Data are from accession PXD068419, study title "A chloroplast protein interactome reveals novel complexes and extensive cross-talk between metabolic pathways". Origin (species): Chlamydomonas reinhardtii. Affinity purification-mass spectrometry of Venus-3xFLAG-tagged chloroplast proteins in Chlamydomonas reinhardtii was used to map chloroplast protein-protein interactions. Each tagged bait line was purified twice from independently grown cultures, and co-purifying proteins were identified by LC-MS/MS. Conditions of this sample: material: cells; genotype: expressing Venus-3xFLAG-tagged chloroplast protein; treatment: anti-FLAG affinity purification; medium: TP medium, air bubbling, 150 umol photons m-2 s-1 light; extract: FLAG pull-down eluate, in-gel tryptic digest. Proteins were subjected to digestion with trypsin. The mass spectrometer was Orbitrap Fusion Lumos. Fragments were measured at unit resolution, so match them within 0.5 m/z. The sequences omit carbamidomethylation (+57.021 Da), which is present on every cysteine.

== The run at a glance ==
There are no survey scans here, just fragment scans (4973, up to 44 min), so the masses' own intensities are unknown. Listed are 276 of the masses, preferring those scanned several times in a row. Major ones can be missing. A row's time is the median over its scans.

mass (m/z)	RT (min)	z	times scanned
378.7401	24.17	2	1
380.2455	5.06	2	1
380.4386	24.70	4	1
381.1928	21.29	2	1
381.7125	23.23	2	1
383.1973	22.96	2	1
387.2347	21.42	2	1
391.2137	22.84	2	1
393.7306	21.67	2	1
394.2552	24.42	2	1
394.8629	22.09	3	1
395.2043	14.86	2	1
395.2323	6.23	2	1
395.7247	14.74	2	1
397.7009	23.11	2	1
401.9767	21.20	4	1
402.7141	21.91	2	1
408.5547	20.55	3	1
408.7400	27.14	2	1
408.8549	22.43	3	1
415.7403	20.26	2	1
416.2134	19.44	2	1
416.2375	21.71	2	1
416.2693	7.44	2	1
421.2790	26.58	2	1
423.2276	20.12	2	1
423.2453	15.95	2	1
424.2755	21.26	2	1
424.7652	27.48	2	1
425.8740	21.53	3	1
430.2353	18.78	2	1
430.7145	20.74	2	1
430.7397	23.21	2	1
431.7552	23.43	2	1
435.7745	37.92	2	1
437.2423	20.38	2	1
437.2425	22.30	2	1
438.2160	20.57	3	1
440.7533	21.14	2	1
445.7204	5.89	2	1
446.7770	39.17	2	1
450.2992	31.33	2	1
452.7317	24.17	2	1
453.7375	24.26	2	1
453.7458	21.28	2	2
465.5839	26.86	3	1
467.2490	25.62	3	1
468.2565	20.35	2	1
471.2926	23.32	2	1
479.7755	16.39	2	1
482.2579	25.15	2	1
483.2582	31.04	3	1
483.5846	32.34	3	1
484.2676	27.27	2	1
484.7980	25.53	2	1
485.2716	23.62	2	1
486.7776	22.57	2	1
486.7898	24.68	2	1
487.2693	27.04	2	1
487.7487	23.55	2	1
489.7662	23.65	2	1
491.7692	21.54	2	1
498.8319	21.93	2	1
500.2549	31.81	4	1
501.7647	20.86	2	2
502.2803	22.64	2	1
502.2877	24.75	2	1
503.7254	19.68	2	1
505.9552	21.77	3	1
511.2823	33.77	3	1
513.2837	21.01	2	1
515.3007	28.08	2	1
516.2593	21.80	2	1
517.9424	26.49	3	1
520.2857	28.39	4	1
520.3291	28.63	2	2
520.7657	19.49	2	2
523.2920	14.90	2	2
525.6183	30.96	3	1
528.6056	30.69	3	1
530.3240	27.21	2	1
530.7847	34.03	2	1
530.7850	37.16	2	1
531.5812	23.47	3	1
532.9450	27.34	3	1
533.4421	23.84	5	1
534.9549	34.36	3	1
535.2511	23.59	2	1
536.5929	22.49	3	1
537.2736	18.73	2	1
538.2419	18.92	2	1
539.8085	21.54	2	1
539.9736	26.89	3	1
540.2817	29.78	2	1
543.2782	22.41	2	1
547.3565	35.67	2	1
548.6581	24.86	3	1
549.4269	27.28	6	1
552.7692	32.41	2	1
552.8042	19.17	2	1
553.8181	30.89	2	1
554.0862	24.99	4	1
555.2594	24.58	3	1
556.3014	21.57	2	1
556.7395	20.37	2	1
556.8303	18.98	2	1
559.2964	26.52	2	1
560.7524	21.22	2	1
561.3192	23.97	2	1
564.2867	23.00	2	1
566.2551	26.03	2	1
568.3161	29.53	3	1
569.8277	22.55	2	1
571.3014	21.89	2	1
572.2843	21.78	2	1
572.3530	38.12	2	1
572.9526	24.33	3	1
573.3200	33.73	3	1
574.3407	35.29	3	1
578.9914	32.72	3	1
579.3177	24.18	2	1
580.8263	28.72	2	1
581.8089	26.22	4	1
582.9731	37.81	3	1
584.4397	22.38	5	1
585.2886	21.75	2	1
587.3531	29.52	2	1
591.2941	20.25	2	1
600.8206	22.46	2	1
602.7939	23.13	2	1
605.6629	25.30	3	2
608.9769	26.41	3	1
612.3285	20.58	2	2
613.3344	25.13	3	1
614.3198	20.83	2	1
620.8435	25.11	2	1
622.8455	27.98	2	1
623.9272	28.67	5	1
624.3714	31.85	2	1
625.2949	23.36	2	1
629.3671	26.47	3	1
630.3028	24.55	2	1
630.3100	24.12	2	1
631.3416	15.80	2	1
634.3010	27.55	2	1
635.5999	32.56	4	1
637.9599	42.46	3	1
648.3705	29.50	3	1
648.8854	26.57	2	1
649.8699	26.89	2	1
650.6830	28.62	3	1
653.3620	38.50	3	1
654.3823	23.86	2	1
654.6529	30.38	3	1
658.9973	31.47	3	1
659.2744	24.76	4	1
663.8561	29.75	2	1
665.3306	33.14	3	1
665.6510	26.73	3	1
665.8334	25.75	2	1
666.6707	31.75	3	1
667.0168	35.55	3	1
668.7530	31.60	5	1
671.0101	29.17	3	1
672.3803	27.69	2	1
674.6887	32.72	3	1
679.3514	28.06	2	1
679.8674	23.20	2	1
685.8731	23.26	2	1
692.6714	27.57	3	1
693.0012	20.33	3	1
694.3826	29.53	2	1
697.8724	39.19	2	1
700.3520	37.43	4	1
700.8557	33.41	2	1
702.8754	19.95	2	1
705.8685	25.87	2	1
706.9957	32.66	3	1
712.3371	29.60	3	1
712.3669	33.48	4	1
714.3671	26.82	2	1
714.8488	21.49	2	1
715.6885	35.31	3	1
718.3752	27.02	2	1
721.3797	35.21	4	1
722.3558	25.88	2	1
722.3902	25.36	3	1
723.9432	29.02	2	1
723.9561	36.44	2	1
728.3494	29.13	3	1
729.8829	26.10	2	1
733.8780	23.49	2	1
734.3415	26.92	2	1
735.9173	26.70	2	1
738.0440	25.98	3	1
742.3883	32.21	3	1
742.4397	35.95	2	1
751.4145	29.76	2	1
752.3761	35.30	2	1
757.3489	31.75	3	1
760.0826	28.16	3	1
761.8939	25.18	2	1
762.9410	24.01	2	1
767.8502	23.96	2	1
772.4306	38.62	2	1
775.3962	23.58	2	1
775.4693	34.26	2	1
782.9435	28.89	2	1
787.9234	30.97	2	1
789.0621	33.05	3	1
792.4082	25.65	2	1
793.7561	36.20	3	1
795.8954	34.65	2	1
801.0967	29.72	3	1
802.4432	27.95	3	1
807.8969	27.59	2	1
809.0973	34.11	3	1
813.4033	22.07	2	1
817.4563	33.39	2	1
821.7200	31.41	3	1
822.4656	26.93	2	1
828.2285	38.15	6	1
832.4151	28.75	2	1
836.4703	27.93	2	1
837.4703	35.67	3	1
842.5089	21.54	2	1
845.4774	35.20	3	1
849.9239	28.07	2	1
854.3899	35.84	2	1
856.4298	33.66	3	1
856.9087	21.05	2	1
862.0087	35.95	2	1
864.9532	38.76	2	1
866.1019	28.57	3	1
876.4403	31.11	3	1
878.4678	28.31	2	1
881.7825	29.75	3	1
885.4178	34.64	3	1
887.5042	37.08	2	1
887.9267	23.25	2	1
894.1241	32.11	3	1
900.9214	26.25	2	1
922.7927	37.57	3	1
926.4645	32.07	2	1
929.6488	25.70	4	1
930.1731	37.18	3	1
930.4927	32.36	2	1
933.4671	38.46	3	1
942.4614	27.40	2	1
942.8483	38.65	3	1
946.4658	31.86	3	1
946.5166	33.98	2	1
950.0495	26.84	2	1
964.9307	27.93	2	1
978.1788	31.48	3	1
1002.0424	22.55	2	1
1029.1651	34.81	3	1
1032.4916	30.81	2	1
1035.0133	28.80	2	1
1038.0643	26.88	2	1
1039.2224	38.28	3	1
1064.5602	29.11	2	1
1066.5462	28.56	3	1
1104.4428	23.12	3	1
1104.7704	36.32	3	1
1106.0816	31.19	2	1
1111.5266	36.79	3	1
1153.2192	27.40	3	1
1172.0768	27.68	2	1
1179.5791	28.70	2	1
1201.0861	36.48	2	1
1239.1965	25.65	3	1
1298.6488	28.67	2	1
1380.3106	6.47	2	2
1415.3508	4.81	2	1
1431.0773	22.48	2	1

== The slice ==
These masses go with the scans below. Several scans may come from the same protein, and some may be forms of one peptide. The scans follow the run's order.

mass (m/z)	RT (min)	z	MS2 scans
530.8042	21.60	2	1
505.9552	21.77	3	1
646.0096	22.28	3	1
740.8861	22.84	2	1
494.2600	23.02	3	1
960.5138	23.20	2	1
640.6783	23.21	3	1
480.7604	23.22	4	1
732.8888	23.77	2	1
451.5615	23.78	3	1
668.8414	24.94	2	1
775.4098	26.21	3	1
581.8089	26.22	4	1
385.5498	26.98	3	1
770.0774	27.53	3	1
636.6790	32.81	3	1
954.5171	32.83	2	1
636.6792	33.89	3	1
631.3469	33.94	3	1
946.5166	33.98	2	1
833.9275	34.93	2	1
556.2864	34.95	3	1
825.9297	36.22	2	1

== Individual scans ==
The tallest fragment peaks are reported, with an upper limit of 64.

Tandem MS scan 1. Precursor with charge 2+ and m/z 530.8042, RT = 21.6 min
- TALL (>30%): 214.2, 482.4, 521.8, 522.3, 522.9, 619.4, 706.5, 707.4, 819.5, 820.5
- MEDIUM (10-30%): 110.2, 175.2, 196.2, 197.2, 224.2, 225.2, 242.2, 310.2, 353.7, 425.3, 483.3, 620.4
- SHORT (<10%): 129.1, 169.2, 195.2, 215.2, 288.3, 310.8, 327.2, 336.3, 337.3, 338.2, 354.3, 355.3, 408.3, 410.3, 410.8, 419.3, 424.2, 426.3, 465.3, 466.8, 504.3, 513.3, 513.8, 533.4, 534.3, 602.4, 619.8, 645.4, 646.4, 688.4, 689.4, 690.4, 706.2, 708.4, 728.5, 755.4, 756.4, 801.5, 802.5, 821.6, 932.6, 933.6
First choice: QLISHGHIR
Reliability: 99%
Ions assigned: 175.2 (y1), 288.3 (y2), 425.3 (y3), 482.4 (y4), 619.4 (y5), 310.2 (y5(2+)), 706.5 (y6), 353.7 (y6(2+)), 819.5 (y7), 410.3 (y7(2+)), 932.6 (y8), 466.8 (y8(2+)), 242.2 (b2), 355.3 (b3), 408.3 (y3-NH3), 465.3 (y4-NH3), 602.4 (y5-NH3), 688.4 (y6-H2O), 689.4 (y6-NH3), 801.5 (y7-H2O), 802.5 (y7-NH3), 224.2 (b2-H2O), 337.3 (b3-H2O), 338.2 (b3-NH3), 424.2 (b4-H2O), 755.4 (b7-H2O), 756.4 (b7-NH3), 214.2 (a2), 327.2 (a3), 521.8 (parent-H2O(2+)), 110.2 (imm(H)), 426.3 (y3 13C), 483.3 (y4 13C), 690.4 (y6-NH3 13C), 707.4 (y6 13C), 820.5 (y7 13C), 933.6 (y8 13C)

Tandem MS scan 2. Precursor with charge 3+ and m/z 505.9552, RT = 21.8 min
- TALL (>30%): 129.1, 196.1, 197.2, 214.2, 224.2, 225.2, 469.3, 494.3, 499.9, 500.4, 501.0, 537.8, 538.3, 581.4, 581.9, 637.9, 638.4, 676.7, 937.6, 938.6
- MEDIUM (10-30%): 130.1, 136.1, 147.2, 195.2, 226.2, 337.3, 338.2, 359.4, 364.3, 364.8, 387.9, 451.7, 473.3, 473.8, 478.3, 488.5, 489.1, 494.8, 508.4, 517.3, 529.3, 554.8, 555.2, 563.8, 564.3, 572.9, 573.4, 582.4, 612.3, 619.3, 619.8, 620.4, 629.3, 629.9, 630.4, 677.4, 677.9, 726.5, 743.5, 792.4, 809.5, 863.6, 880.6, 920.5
Against scan 1, this peptide measures about 455.25 Da heavier. Moved by the same mass, divided by the ion's charge: scan 1's y2 to 743.5 (y6 here), y3 to 880.6 (y7 here), y4 to 937.6 (y8 here), y5(2+) to 537.8 (y9(2+) here), y6(2+) to 581.4 (y10(2+) here).
First choice: QLISHGHIRVNNK
Reliability: 99%
Ions assigned: 147.2 (y1), 743.5 (y6), 880.6 (y7), 937.6 (y8), 469.3 (y8(2+)), 537.8 (y9(2+)), 581.4 (y10(2+)), 637.9 (y11(2+)), 129.1 (y1-H2O), 612.3 (y5-H2O), 224.2 (b2-H2O), 337.3 (b3-H2O), 338.2 (b3-NH3), 214.2 (a2), 499.9 (parent-H2O(3+)), 938.6 (y8 13C)

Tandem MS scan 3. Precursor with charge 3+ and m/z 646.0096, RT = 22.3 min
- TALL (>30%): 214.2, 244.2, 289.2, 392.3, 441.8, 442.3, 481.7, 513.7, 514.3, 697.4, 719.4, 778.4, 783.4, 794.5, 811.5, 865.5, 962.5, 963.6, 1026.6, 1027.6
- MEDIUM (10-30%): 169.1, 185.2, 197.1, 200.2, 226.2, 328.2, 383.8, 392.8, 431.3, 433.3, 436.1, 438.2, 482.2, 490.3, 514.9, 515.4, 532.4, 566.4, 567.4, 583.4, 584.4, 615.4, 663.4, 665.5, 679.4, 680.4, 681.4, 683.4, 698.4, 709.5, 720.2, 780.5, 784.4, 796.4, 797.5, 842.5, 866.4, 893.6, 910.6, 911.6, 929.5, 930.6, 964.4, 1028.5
First choice: VNNKKVNIPSYM[+15.9949]CKPK
Reliability: 99%
Ions assigned: 244.2 (y2), 532.4 (y4), 679.4 (y5), 842.5 (y6), 929.5 (y7), 1026.6 (y8), 513.7 (y8(2+)), 214.2 (b2), 328.2 (b3), 683.4 (b6), 797.5 (b7), 910.6 (b8), 226.2 (y2-H2O), 197.1 (b2-NH3), 438.2 (b4-H2O), 566.4 (b5-H2O), 567.4 (b5-NH3), 665.5 (b6-H2O), 780.5 (b7-NH3), 930.6 (y7 13C)

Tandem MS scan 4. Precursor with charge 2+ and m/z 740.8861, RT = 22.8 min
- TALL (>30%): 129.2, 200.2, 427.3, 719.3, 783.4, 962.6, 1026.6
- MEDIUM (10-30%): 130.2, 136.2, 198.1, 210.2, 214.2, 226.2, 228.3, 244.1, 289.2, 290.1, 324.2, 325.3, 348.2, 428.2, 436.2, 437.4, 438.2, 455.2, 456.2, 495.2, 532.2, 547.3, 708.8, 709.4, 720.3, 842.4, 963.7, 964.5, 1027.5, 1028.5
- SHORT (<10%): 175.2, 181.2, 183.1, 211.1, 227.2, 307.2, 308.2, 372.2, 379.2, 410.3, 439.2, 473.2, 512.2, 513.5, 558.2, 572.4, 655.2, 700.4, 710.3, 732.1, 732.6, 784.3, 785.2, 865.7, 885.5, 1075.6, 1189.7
Compared with scan 3, the neutral mass is about 455.25 Da lighter. Shared peaks include that scan's y2, y4, y6 and y8. Shifted by that mass: that scan's b6 to 228.3 (b2 here), b8 to 455.2 (b4 here).
First choice: KVNIPSYM[+15.9949]CKPK
Reliability: 99%
Ions assigned: 244.1 (y2), 372.2 (y3), 532.2 (y4), 842.4 (y6), 1026.6 (y8), 228.3 (b2), 455.2 (b4), 129.2 (y1-H2O), 226.2 (y2-H2O), 210.2 (b2-H2O), 324.2 (b3-H2O), 325.3 (b3-NH3), 438.2 (b4-NH3), 200.2 (a2), 427.3 (a4), 732.1 (parent-H2O(2+)), 136.2 (imm(Y)), 1027.5 (y8 13C)

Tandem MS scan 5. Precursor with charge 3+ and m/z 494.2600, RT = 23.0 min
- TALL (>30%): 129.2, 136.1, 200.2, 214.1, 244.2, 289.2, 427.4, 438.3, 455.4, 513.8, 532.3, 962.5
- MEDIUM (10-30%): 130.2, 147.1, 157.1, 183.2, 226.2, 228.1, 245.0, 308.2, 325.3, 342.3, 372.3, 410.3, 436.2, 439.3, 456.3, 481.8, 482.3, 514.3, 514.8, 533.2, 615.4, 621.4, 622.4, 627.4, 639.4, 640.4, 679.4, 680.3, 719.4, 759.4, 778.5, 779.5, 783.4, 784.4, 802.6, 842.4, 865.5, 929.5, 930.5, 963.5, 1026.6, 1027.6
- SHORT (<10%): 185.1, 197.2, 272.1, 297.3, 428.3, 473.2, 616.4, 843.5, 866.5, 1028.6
Same neutral mass as scan 4, at another charge and at about the same time. The peaks in common include scan 4's b4, y2, y3, y4, y6 and y8.
First choice: KVNIPSYM[+15.9949]CKPK
Reliability: 99%
Ions assigned: 147.1 (y1), 244.2 (y2), 372.3 (y3), 532.3 (y4), 679.4 (y5), 842.4 (y6), 929.5 (y7), 1026.6 (y8), 513.8 (y8(2+)), 627.4 (y10(2+)), 342.3 (b3), 455.4 (b4), 639.4 (b6), 802.6 (b7), 129.2 (y1-H2O), 226.2 (y2-H2O), 325.3 (b3-NH3), 438.3 (b4-NH3), 621.4 (b6-H2O), 200.2 (a2), 427.4 (a4), 228.1 (b2 or b4(2+)), 136.1 (imm(Y)), 439.3 (b4-NH3 13C), 456.3 (b4 13C), 533.2 (y4 13C), 640.4 (b6 13C), 680.3 (y5 13C), 843.5 (y6 13C), 930.5 (y7 13C), 1027.6 (y8 13C)

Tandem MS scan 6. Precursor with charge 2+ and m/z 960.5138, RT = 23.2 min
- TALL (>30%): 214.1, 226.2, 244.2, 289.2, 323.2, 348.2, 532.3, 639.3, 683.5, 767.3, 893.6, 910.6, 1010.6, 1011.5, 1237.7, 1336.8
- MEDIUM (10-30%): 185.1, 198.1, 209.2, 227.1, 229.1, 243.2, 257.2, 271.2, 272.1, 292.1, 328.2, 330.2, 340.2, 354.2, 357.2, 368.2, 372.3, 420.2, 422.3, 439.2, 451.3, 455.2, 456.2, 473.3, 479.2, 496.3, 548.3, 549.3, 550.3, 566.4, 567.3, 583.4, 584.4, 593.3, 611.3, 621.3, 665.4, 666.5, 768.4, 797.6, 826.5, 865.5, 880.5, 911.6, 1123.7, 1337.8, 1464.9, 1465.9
Compared with scan 3, this peptide measures about 15.99 Da lighter. The peaks in common include scan 3's b2, b3, b6, b7, b8, y2 and y4. Shifted by that mass: that scan's y6 to 826.5, y8 to 1010.6.
First choice: VNNKKVNIPSYMCKPK
Reliability: 99%
Ions assigned: 244.2 (y2), 372.3 (y3), 532.3 (y4), 826.5 (y6), 1010.6 (y8), 1123.7 (y9), 1237.7 (y10), 1336.8 (y11), 1464.9 (y12), 214.1 (b2), 328.2 (b3), 456.2 (b4), 584.4 (b5), 683.5 (b6), 797.6 (b7), 910.6 (b8), 226.2 (y2-H2O), 354.2 (y3-H2O), 439.2 (b4-NH3), 566.4 (b5-H2O), 665.4 (b6-H2O), 893.6 (b8-NH3), 911.6 (b8 13C), 1011.5 (y8 13C), 1337.8 (y11 13C), 1465.9 (y12 13C)

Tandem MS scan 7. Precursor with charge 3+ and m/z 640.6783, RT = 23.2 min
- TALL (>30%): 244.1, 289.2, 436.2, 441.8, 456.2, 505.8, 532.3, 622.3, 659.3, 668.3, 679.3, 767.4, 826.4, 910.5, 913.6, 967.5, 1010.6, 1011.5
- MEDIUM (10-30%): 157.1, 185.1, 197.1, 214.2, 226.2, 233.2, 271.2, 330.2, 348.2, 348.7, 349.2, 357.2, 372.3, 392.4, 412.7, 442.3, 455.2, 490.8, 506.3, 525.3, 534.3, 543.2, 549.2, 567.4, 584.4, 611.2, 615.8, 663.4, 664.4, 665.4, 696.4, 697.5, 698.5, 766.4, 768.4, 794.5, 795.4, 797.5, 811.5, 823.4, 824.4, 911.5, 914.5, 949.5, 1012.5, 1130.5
The same neutral mass as scan 6, in a different charge state and at about the same time. The peaks in common include that scan's b5, b7, b8, y2, y3, y4, y6 and y8.
First choice: VNNKKVNIPSYMCKPK
Reliability: 99%
Ions assigned: 244.1 (y2), 372.3 (y3), 532.3 (y4), 663.4 (y5), 826.4 (y6), 913.6 (y7), 1010.6 (y8), 505.8 (y8(2+)), 214.2 (b2), 584.4 (b5), 797.5 (b7), 910.5 (b8), 226.2 (y2-H2O), 197.1 (b2-NH3), 567.4 (b5-NH3), 456.2 (b4 or b8(2+)), 911.5 (b8 13C), 914.5 (y7 13C), 1011.5 (y8 13C)

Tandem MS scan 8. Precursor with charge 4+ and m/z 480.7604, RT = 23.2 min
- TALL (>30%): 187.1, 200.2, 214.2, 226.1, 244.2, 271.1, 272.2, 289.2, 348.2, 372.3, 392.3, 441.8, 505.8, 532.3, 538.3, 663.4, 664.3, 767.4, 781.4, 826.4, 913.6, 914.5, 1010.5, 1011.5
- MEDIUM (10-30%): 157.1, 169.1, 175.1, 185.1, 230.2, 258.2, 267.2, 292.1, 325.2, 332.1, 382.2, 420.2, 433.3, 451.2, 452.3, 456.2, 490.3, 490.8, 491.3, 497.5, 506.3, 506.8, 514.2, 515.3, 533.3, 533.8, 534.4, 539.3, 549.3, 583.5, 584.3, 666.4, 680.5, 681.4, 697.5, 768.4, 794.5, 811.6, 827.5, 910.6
Same neutral mass as scan 6, at another charge and at about the same time. Shared peaks include scan 6's b2, b8, y2, y3, y4, y6 and y8.
First choice: VNNKKVNIPSYMCKPK
Reliability: 99%
Ions assigned: 244.2 (y2), 372.3 (y3), 532.3 (y4), 663.4 (y5), 826.4 (y6), 913.6 (y7), 1010.5 (y8), 505.8 (y8(2+)), 214.2 (b2), 910.6 (b8), 420.2 (b11(3+)), 226.1 (y2-H2O), 515.3 (y4-NH3), 456.2 (b4 or b8(2+)), 533.3 (y4 13C), 664.3 (y5 13C), 827.5 (y6 13C), 914.5 (y7 13C), 1011.5 (y8 13C)

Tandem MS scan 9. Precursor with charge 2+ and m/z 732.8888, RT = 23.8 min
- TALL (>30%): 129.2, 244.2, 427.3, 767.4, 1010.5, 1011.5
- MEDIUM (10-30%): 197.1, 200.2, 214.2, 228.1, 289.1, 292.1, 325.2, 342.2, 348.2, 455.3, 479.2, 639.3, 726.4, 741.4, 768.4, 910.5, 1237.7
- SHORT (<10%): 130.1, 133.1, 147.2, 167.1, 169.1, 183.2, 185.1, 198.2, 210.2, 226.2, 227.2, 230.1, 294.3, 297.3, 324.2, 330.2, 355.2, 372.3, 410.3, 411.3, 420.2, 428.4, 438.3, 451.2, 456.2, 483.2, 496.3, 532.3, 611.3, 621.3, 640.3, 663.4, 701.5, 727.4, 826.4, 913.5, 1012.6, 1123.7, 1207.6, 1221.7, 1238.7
Compared with scan 4, the neutral mass is about 15.99 Da lighter. Recurring here: that scan's b2, b4, y2, y3 and y4. Shifted by that mass: that scan's y6 to 826.4, y8 to 1010.5.
First choice: KVNIPSYMCKPK
Reliability: 99%
Ions assigned: 147.2 (y1), 244.2 (y2), 372.3 (y3), 532.3 (y4), 663.4 (y5), 826.4 (y6), 913.5 (y7), 1010.5 (y8), 1123.7 (y9), 1237.7 (y10), 228.1 (b2), 342.2 (b3), 455.3 (b4), 639.3 (b6), 1221.7 (b10), 129.2 (y1-H2O), 226.2 (y2-H2O), 355.2 (y3-NH3), 210.2 (b2-H2O), 324.2 (b3-H2O), 325.2 (b3-NH3), 438.3 (b4-NH3), 621.3 (b6-H2O), 200.2 (a2), 427.3 (a4), 456.2 (b4 13C), 640.3 (b6 13C), 1011.5 (y8 13C), 1238.7 (y10 13C)

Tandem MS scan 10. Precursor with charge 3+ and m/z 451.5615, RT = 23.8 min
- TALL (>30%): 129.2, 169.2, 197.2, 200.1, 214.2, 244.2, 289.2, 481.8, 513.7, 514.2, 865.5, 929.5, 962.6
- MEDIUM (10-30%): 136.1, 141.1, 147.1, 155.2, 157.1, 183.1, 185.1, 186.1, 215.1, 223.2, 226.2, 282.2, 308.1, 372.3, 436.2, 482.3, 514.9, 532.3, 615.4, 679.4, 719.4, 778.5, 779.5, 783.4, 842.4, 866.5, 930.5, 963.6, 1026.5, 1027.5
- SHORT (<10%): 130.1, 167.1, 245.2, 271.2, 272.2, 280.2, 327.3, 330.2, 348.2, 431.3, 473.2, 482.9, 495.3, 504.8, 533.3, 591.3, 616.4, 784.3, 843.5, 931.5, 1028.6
Relative to scan 4, the neutral mass is about 128.09 Da lighter. Shared peaks include scan 4's y2, y3, y4, y6 and y8. Moved by the same mass: scan 4's b4 to 327.3 (b3 here).
First choice: VNIPSYM[+15.9949]CKPK
Reliability: 99%
Ions assigned: 147.1 (y1), 244.2 (y2), 372.3 (y3), 532.3 (y4), 679.4 (y5), 842.4 (y6), 929.5 (y7), 1026.5 (y8), 513.7 (y8(2+)), 214.2 (b2), 327.3 (b3), 129.2 (y1-H2O), 226.2 (y2-H2O), 504.8 (y8-H2O(2+)), 197.2 (b2-NH3), 482.3 (b8-H2O(2+)), 136.1 (imm(Y)), 533.3 (y4 13C), 843.5 (y6 13C), 930.5 (y7 13C), 1027.5 (y8 13C)

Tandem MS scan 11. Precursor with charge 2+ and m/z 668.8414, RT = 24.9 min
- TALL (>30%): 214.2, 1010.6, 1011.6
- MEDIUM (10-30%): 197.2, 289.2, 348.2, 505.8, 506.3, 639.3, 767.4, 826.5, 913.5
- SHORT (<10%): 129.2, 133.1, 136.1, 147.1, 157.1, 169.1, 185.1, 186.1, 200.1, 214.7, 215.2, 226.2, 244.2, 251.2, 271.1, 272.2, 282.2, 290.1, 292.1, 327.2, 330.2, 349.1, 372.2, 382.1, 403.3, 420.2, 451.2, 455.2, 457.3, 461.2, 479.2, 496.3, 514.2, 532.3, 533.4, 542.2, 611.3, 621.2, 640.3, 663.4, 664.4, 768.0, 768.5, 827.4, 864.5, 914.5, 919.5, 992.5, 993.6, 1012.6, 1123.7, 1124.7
Against scan 10, this peptide measures about 15.99 Da lighter. Shared peaks include scan 10's b2, b3, y1, y2, y3 and y4. Shifted by that mass, divided by the ion's charge: scan 10's y5 to 663.4, y6 to 826.5, y7 to 913.5, y8 to 1010.6, y8(2+) to 505.8.
First choice: VNIPSYMCKPK
Reliability: 99%
Ions assigned: 147.1 (y1), 244.2 (y2), 372.2 (y3), 532.3 (y4), 663.4 (y5), 826.5 (y6), 913.5 (y7), 457.3 (y7(2+)), 1010.6 (y8), 505.8 (y8(2+)), 1123.7 (y9), 214.2 (b2), 327.2 (b3), 129.2 (y1-H2O), 226.2 (y2-H2O), 992.5 (y8-H2O), 993.6 (y8-NH3), 197.2 (b2-NH3), 186.1 (a2), 136.1 (imm(Y)), 533.4 (y4 13C), 664.4 (y5 13C), 827.4 (y6 13C), 914.5 (y7 13C), 1011.6 (y8 13C), 1124.7 (y9 13C)

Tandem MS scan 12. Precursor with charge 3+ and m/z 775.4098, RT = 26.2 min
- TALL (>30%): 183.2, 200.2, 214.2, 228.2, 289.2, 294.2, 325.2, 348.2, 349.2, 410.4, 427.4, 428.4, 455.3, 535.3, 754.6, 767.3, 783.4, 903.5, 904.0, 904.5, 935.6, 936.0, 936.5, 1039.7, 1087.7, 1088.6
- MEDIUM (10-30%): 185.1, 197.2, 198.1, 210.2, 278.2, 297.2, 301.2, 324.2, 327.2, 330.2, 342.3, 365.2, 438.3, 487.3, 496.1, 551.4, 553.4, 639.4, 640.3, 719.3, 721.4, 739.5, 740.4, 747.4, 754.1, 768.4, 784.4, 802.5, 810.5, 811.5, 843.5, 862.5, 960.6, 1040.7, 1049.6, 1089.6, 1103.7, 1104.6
Relative to scan 5, this peptide measures about 843.45 Da heavier. The peaks in common include that scan's b3, b4, b6 and b7. Shifted by that mass, divided by the ion's charge: that scan's y2 to 1087.7 (y10 here), y8(2+) to 935.6 (y16(2+) here).
First choice: KVNIPSYM[+15.9949]CKPKDVISVAMK
Reliability: 95%
Other possibilities: KVNIPSYMCKPKDVISVAM[+15.9949]K (confidence 5%)
Positional isomers that this scan does not fully resolve.
Ions assigned, assuming the first: 278.2 (y2), 349.2 (y3), 535.3 (y5), 747.4 (y7), 862.5 (y8), 1087.7 (y10), 843.5 (y14(2+)), 935.6 (y16(2+)), 228.2 (b2), 342.3 (b3), 455.3 (b4), 639.4 (b6), 802.5 (b7), 210.2 (b2-H2O), 324.2 (b3-H2O), 438.3 (b4-NH3), 200.2 (a2), 1088.6 (y10 13C)

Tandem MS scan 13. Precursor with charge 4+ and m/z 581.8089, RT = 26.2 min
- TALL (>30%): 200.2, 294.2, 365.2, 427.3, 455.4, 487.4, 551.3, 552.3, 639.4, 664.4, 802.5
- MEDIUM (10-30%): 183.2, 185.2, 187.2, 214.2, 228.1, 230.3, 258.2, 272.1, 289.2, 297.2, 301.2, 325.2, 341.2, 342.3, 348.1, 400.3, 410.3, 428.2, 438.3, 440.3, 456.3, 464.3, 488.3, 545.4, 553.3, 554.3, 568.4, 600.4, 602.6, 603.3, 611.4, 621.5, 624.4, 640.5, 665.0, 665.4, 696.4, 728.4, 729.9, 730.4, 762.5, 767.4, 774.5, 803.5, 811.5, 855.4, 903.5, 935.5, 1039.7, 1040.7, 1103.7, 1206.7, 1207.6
Same neutral mass as scan 12, in a different charge state and at about the same time. A modification may sit on another residue here, which would move the fragments between the two sites. The peaks in common include scan 12's b3, b4, b6, b7 and y16(2+).
First choice: KVNIPSYMCKPKDVISVAM[+15.9949]K
Reliability: 99%
Ions assigned: 294.2 (y2), 365.2 (y3), 183.2 (y3(2+)), 464.3 (y4), 551.3 (y5), 664.4 (y6), 1103.7 (y10), 696.4 (y12(2+)), 935.5 (y16(2+)), 342.3 (b3), 455.4 (b4), 639.4 (b6), 802.5 (b7), 611.4 (b10(2+)), 325.2 (b3-NH3), 438.3 (b4-NH3), 621.5 (b6-H2O), 602.6 (b10-H2O(2+)), 200.2 (a2), 427.3 (a4), 774.5 (a7), 228.1 (b2 or b4(2+)), 456.3 (b4 13C), 640.5 (b6 13C), 803.5 (b7 13C)

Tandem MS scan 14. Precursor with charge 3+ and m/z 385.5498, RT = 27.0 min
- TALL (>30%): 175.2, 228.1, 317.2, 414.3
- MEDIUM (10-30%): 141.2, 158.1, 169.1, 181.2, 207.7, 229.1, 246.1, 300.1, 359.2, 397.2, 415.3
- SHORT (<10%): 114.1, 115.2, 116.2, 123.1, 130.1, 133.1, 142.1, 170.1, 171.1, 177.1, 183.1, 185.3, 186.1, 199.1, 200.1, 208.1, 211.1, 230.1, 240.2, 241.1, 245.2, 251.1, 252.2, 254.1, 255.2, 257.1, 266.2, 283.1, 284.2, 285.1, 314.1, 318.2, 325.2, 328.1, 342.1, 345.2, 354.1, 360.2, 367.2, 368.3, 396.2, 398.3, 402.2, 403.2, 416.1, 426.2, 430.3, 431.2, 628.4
First choice: LNMAPTIPAAR
Reliability: 99%
Ions assigned: 175.2 (y1), 246.1 (y2), 317.2 (y3), 414.3 (y4), 207.7 (y4(2+)), 228.1 (b2), 359.2 (b3), 430.3 (b4), 158.1 (y1-NH3), 300.1 (y3-NH3), 397.2 (y4-NH3), 360.2 (b3 13C), 398.3 (y4-NH3 13C), 415.3 (y4 13C), 431.2 (b4 13C)

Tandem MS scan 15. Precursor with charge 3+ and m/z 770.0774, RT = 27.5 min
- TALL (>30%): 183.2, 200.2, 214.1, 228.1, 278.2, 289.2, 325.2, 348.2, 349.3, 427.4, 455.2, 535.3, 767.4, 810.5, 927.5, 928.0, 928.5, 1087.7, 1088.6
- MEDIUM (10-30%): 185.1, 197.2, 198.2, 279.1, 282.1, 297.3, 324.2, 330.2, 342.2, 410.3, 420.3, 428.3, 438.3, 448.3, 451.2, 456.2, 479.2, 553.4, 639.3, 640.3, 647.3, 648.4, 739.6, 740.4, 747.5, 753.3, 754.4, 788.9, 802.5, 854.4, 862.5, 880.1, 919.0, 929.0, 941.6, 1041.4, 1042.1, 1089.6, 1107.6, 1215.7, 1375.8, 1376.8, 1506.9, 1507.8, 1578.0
Against scan 13, this peptide measures about 16.00 Da lighter. Shared peaks include that scan's b3, b4, b6 and b7. Moved by the same mass: that scan's y2 to 278.2, y3 to 349.3, y4 to 448.3, y5 to 535.3, y6 to 648.4.
First choice: KVNIPSYMCKPKDVISVAMK
Reliability: 99%
Ions assigned: 278.2 (y2), 349.3 (y3), 448.3 (y4), 535.3 (y5), 648.4 (y6), 747.5 (y7), 862.5 (y8), 1087.7 (y10), 1215.7 (y11), 1375.8 (y12), 1506.9 (y13), 927.5 (y16(2+)), 1041.4 (y18(2+)), 228.1 (b2), 342.2 (b3), 455.2 (b4), 639.3 (b6), 802.5 (b7), 324.2 (b3-H2O), 438.3 (b4-NH3), 200.2 (a2), 456.2 (b4 13C), 1088.6 (y10 13C), 1376.8 (y12 13C), 1507.8 (y13 13C)

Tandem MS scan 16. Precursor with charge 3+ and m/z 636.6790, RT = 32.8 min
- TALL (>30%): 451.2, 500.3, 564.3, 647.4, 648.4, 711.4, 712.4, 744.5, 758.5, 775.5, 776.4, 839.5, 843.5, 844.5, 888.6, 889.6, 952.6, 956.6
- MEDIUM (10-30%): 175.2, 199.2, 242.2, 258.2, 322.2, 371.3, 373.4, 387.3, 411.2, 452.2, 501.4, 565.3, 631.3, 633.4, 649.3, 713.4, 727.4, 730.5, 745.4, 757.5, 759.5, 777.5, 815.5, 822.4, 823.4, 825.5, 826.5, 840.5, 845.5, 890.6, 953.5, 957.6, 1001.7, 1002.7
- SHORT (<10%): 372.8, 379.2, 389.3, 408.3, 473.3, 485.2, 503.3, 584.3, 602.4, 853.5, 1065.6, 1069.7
First choice: IKESTGQVLLQFLEM[+15.9949]R
Reliability: 99%
Ions assigned: 175.2 (y1), 322.2 (y2), 451.2 (y3), 564.3 (y4), 711.4 (y5), 839.5 (y6), 952.6 (y7), 1065.6 (y8), 242.2 (b2), 371.3 (b3), 744.5 (b7), 372.8 (b7(2+)), 843.5 (b8), 956.6 (b9), 1069.7 (b10), 822.4 (y6-NH3), 727.4 (b7-NH3), 452.2 (y3 13C), 565.3 (y4 13C), 712.4 (y5 13C), 745.4 (b7 13C), 823.4 (y6-NH3 13C), 840.5 (y6 13C), 844.5 (b8 13C), 953.5 (y7 13C), 957.6 (b9 13C)

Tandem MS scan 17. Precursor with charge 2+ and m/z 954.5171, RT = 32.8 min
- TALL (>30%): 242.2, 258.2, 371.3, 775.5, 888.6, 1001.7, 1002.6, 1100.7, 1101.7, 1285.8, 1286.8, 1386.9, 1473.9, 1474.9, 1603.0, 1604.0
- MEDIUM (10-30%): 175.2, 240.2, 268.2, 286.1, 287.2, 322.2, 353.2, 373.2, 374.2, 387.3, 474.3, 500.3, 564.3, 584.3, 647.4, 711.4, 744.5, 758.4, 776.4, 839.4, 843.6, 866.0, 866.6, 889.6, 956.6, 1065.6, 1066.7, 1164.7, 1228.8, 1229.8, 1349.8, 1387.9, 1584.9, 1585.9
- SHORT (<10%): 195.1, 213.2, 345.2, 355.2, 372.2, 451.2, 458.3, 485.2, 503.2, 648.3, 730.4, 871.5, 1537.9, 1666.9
The same neutral mass as scan 16, in a different charge state and at about the same time. Recurring here: scan 16's b9, y1, y2, y3, y4, y5, y6 and y8.
First choice: IKESTGQVLLQFLEM[+15.9949]R
Reliability: 99%
Ions assigned: 175.2 (y1), 322.2 (y2), 451.2 (y3), 564.3 (y4), 711.4 (y5), 839.4 (y6), 1065.6 (y8), 1164.7 (y9), 1349.8 (y11), 1537.9 (y13), 1666.9 (y14), 242.2 (b2), 371.3 (b3), 458.3 (b4), 744.5 (b7), 843.6 (b8), 956.6 (b9), 353.2 (b3-H2O), 372.2 (b3 13C), 1066.7 (y8 13C)

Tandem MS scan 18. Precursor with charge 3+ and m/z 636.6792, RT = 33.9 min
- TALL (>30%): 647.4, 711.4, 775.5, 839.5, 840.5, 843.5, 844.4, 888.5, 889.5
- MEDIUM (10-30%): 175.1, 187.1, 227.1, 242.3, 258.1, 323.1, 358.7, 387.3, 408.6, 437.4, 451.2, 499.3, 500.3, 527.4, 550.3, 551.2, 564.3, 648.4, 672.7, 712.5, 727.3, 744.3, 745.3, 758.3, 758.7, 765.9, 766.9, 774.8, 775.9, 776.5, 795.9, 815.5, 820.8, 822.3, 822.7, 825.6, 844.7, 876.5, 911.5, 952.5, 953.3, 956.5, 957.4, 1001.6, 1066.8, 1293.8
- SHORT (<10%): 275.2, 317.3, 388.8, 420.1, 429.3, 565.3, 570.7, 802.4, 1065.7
The same precursor as scan 16. The peaks in common include scan 16's b9, y1, y3, y4, y5, y6, y7 and y8.
First choice: IKESTGQVLLQFLEM[+15.9949]R
Reliability: 99%
Ions assigned: 175.1 (y1), 451.2 (y3), 564.3 (y4), 711.4 (y5), 839.5 (y6), 952.5 (y7), 1065.7 (y8), 647.4 (y10(2+)), 242.3 (b2), 744.3 (b7), 843.5 (b8), 956.5 (b9), 712.5 (y5 13C), 745.3 (b7 13C), 844.4 (b8 13C), 953.3 (y7 13C)

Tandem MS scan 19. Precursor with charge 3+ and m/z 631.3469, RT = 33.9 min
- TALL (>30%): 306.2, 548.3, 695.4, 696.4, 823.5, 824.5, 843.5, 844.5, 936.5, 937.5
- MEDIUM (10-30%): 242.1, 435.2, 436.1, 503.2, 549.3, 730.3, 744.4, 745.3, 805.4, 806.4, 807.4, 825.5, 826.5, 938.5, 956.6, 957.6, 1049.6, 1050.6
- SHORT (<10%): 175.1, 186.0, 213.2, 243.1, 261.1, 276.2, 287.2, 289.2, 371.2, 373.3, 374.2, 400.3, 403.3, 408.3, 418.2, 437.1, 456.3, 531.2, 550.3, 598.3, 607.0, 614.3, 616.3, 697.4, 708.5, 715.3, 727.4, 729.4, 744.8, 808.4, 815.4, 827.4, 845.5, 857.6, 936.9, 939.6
Against scan 16, this peptide measures about 16.00 Da lighter. Shared peaks include scan 16's b2, b3, b7, b8, b9 and y1. Shifted by that mass: that scan's y2 to 306.2, y3 to 435.2, y4 to 548.3, y5 to 695.4, y6 to 823.5.
First choice: IKESTGQVLLQFLEMR
Reliability: 99%
Ions assigned: 175.1 (y1), 306.2 (y2), 435.2 (y3), 548.3 (y4), 695.4 (y5), 823.5 (y6), 936.5 (y7), 1049.6 (y8), 242.1 (b2), 371.2 (b3), 186.0 (b3(2+)), 616.3 (b6), 744.4 (b7), 843.5 (b8), 956.6 (b9), 729.4 (b13(2+)), 289.2 (y2-NH3), 418.2 (y3-NH3), 805.4 (y6-H2O), 806.4 (y6-NH3), 598.3 (b6-H2O), 727.4 (b7-NH3), 549.3 (y4 13C), 696.4 (y5 13C), 807.4 (y6-NH3 13C), 824.5 (y6 13C), 844.5 (b8 13C), 957.6 (b9 13C), 1050.6 (y8 13C)

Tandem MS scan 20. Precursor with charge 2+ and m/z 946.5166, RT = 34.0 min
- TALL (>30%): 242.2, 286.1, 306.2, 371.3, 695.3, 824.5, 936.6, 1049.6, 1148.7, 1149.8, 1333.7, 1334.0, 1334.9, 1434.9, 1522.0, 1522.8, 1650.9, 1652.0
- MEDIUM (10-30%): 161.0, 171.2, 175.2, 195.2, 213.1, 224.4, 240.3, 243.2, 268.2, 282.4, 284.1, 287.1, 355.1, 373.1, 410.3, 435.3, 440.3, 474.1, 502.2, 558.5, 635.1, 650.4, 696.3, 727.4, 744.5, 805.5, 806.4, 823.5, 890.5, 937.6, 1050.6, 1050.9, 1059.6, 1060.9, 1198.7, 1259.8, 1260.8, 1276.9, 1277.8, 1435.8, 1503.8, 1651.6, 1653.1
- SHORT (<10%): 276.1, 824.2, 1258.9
The same neutral mass as scan 19, in a different charge state and at about the same time. The peaks in common include scan 19's b7, y1, y2, y3, y5, y6, y7 and y8.
First choice: IKESTGQVLLQFLEMR
Reliability: 99%
Ions assigned: 175.2 (y1), 306.2 (y2), 435.3 (y3), 695.3 (y5), 823.5 (y6), 936.6 (y7), 1049.6 (y8), 1148.7 (y9), 1276.9 (y10), 1334.0 (y11), 1434.9 (y12), 1522.0 (y13), 1650.9 (y14), 242.2 (b2), 371.3 (b3), 744.5 (b7), 805.5 (y6-H2O), 806.4 (y6-NH3), 1258.9 (y10-H2O), 1259.8 (y10-NH3), 224.4 (b2-H2O), 440.3 (b4-H2O), 727.4 (b7-NH3), 696.3 (y5 13C), 1050.6 (y8 13C), 1149.8 (y9 13C), 1260.8 (y10-NH3 13C), 1277.8 (y10 13C), 1334.9 (y11 13C), 1435.8 (y12 13C)

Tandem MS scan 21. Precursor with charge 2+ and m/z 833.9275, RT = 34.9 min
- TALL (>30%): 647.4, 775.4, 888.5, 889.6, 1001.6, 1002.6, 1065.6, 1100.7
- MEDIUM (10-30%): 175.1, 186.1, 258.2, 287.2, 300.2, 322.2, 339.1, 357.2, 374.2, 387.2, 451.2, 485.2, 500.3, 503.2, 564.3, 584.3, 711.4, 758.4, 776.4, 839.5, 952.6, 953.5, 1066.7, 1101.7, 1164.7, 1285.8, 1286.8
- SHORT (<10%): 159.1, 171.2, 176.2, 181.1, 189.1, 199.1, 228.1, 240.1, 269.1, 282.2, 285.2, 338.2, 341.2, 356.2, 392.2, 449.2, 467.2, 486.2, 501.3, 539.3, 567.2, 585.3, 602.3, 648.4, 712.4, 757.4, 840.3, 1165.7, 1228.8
Relative to scan 16, the neutral mass is about 241.17 Da lighter. Shared peaks include scan 16's y1, y2, y3, y4, y5, y6, y7 and y8. Moved by the same mass: scan 16's b7 to 503.2 (b5 here), b8 to 602.3 (b6 here).
First choice: ESTGQVLLQFLEM[+15.9949]R
Reliability: 99%
Ions assigned: 175.1 (y1), 322.2 (y2), 451.2 (y3), 564.3 (y4), 711.4 (y5), 839.5 (y6), 952.6 (y7), 1065.6 (y8), 1164.7 (y9), 503.2 (b5), 602.3 (b6), 199.1 (b2-H2O), 300.2 (b3-H2O), 357.2 (b4-H2O), 485.2 (b5-H2O), 584.3 (b6-H2O), 189.1 (a2), 712.4 (y5 13C), 840.3 (y6 13C), 953.5 (y7 13C), 1066.7 (y8 13C), 1165.7 (y9 13C)

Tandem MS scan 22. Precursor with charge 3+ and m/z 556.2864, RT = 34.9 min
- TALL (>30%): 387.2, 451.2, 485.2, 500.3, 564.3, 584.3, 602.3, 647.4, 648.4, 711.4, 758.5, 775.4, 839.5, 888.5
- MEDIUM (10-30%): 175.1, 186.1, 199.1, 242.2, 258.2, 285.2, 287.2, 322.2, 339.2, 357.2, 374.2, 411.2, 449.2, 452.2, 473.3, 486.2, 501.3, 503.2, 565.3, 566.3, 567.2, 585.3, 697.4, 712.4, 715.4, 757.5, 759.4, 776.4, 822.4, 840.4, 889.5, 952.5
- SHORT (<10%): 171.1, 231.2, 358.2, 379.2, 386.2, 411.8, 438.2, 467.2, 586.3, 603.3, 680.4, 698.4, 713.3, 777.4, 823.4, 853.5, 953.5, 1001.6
The same neutral mass as scan 21, at another charge and at about the same time. Recurring here: scan 21's b6, y1, y2, y3, y4, y5, y6 and y7.
First choice: ESTGQVLLQFLEM[+15.9949]R
Reliability: 99%
Ions assigned: 175.1 (y1), 322.2 (y2), 451.2 (y3), 564.3 (y4), 711.4 (y5), 839.5 (y6), 952.5 (y7), 503.2 (b5), 602.3 (b6), 715.4 (b7), 822.4 (y6-NH3), 199.1 (b2-H2O), 357.2 (b4-H2O), 485.2 (b5-H2O), 584.3 (b6-H2O), 452.2 (y3 13C), 565.3 (y4 13C), 603.3 (b6 13C), 712.4 (y5 13C), 823.4 (y6-NH3 13C), 840.4 (y6 13C), 953.5 (y7 13C)

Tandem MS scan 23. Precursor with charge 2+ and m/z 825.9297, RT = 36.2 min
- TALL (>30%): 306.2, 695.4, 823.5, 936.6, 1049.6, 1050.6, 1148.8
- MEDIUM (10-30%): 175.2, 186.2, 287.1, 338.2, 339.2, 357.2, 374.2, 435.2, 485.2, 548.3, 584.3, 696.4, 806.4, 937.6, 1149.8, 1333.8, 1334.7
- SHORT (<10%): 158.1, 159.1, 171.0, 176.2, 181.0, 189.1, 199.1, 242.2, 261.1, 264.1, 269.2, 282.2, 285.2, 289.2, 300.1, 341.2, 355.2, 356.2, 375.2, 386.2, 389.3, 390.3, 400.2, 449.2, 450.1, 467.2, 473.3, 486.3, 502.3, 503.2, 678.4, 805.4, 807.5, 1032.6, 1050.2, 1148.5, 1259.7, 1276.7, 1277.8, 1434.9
Compared with scan 22, the neutral mass is about 15.99 Da lighter. Shared peaks include scan 22's y1. Moved by the same mass: that scan's y2 to 306.2, y3 to 435.2, y4 to 548.3, y5 to 695.4, y6 to 823.5.
First choice: ESTGQVLLQFLEMR
Reliability: 99%
Ions assigned: 175.2 (y1), 306.2 (y2), 435.2 (y3), 548.3 (y4), 695.4 (y5), 823.5 (y6), 936.6 (y7), 1049.6 (y8), 1148.8 (y9), 1276.7 (y10), 1333.8 (y11), 1434.9 (y12), 375.2 (b4), 158.1 (y1-NH3), 289.2 (y2-NH3), 678.4 (y5-NH3), 805.4 (y6-H2O), 806.4 (y6-NH3), 1032.6 (y8-NH3), 1259.7 (y10-NH3), 199.1 (b2-H2O), 300.1 (b3-H2O), 357.2 (b4-H2O), 485.2 (b5-H2O), 584.3 (b6-H2O), 189.1 (a2), 696.4 (y5 13C), 807.5 (y6-NH3 13C), 937.6 (y7 13C), 1149.8 (y9 13C), 1277.8 (y10 13C), 1334.7 (y11 13C)

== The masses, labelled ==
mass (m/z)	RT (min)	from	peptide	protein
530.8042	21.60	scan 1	QLISHGHIR	rps4
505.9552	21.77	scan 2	QLISHGHIRVNNK	rps4
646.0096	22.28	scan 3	VNNKKVNIPSYM[+15.9949]CKPK	rps4
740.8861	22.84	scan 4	KVNIPSYM[+15.9949]CKPK	rps4
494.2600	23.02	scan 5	KVNIPSYM[+15.9949]CKPK	rps4
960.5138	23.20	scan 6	VNNKKVNIPSYMCKPK	rps4
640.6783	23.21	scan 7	VNNKKVNIPSYMCKPK	rps4
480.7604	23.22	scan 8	VNNKKVNIPSYMCKPK	rps4
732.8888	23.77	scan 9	KVNIPSYMCKPK	rps4
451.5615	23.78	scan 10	VNIPSYM[+15.9949]CKPK	rps4
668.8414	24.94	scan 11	VNIPSYMCKPK	rps4
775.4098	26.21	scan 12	KVNIPSYM[+15.9949]CKPKDVISVAMK (site uncertain)	rps4
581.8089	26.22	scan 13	KVNIPSYMCKPKDVISVAM[+15.9949]K	rps4
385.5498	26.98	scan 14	LNMAPTIPAAR	rps4
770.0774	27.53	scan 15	KVNIPSYMCKPKDVISVAMK	rps4
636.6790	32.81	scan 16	IKESTGQVLLQFLEM[+15.9949]R	rps4
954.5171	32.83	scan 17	IKESTGQVLLQFLEM[+15.9949]R	rps4
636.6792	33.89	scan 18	IKESTGQVLLQFLEM[+15.9949]R	rps4
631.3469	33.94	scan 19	IKESTGQVLLQFLEMR	rps4
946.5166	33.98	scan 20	IKESTGQVLLQFLEMR	rps4
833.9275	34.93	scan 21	ESTGQVLLQFLEM[+15.9949]R	rps4
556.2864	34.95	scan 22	ESTGQVLLQFLEM[+15.9949]R	rps4
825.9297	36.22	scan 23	ESTGQVLLQFLEMR	rps4

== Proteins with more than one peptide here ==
- Scans 1, 2, 3, 4, 5, 6, 7, 8, 9, 10, 11, 12, 13, 14, 15, 16, 17, 18, 19, 20, 21, 22 and 23: 9 peptides of Small ribosomal subunit protein uS4c (rps4, P48270). These scans cover residues 96-111 and 119-162 of its 257 residues.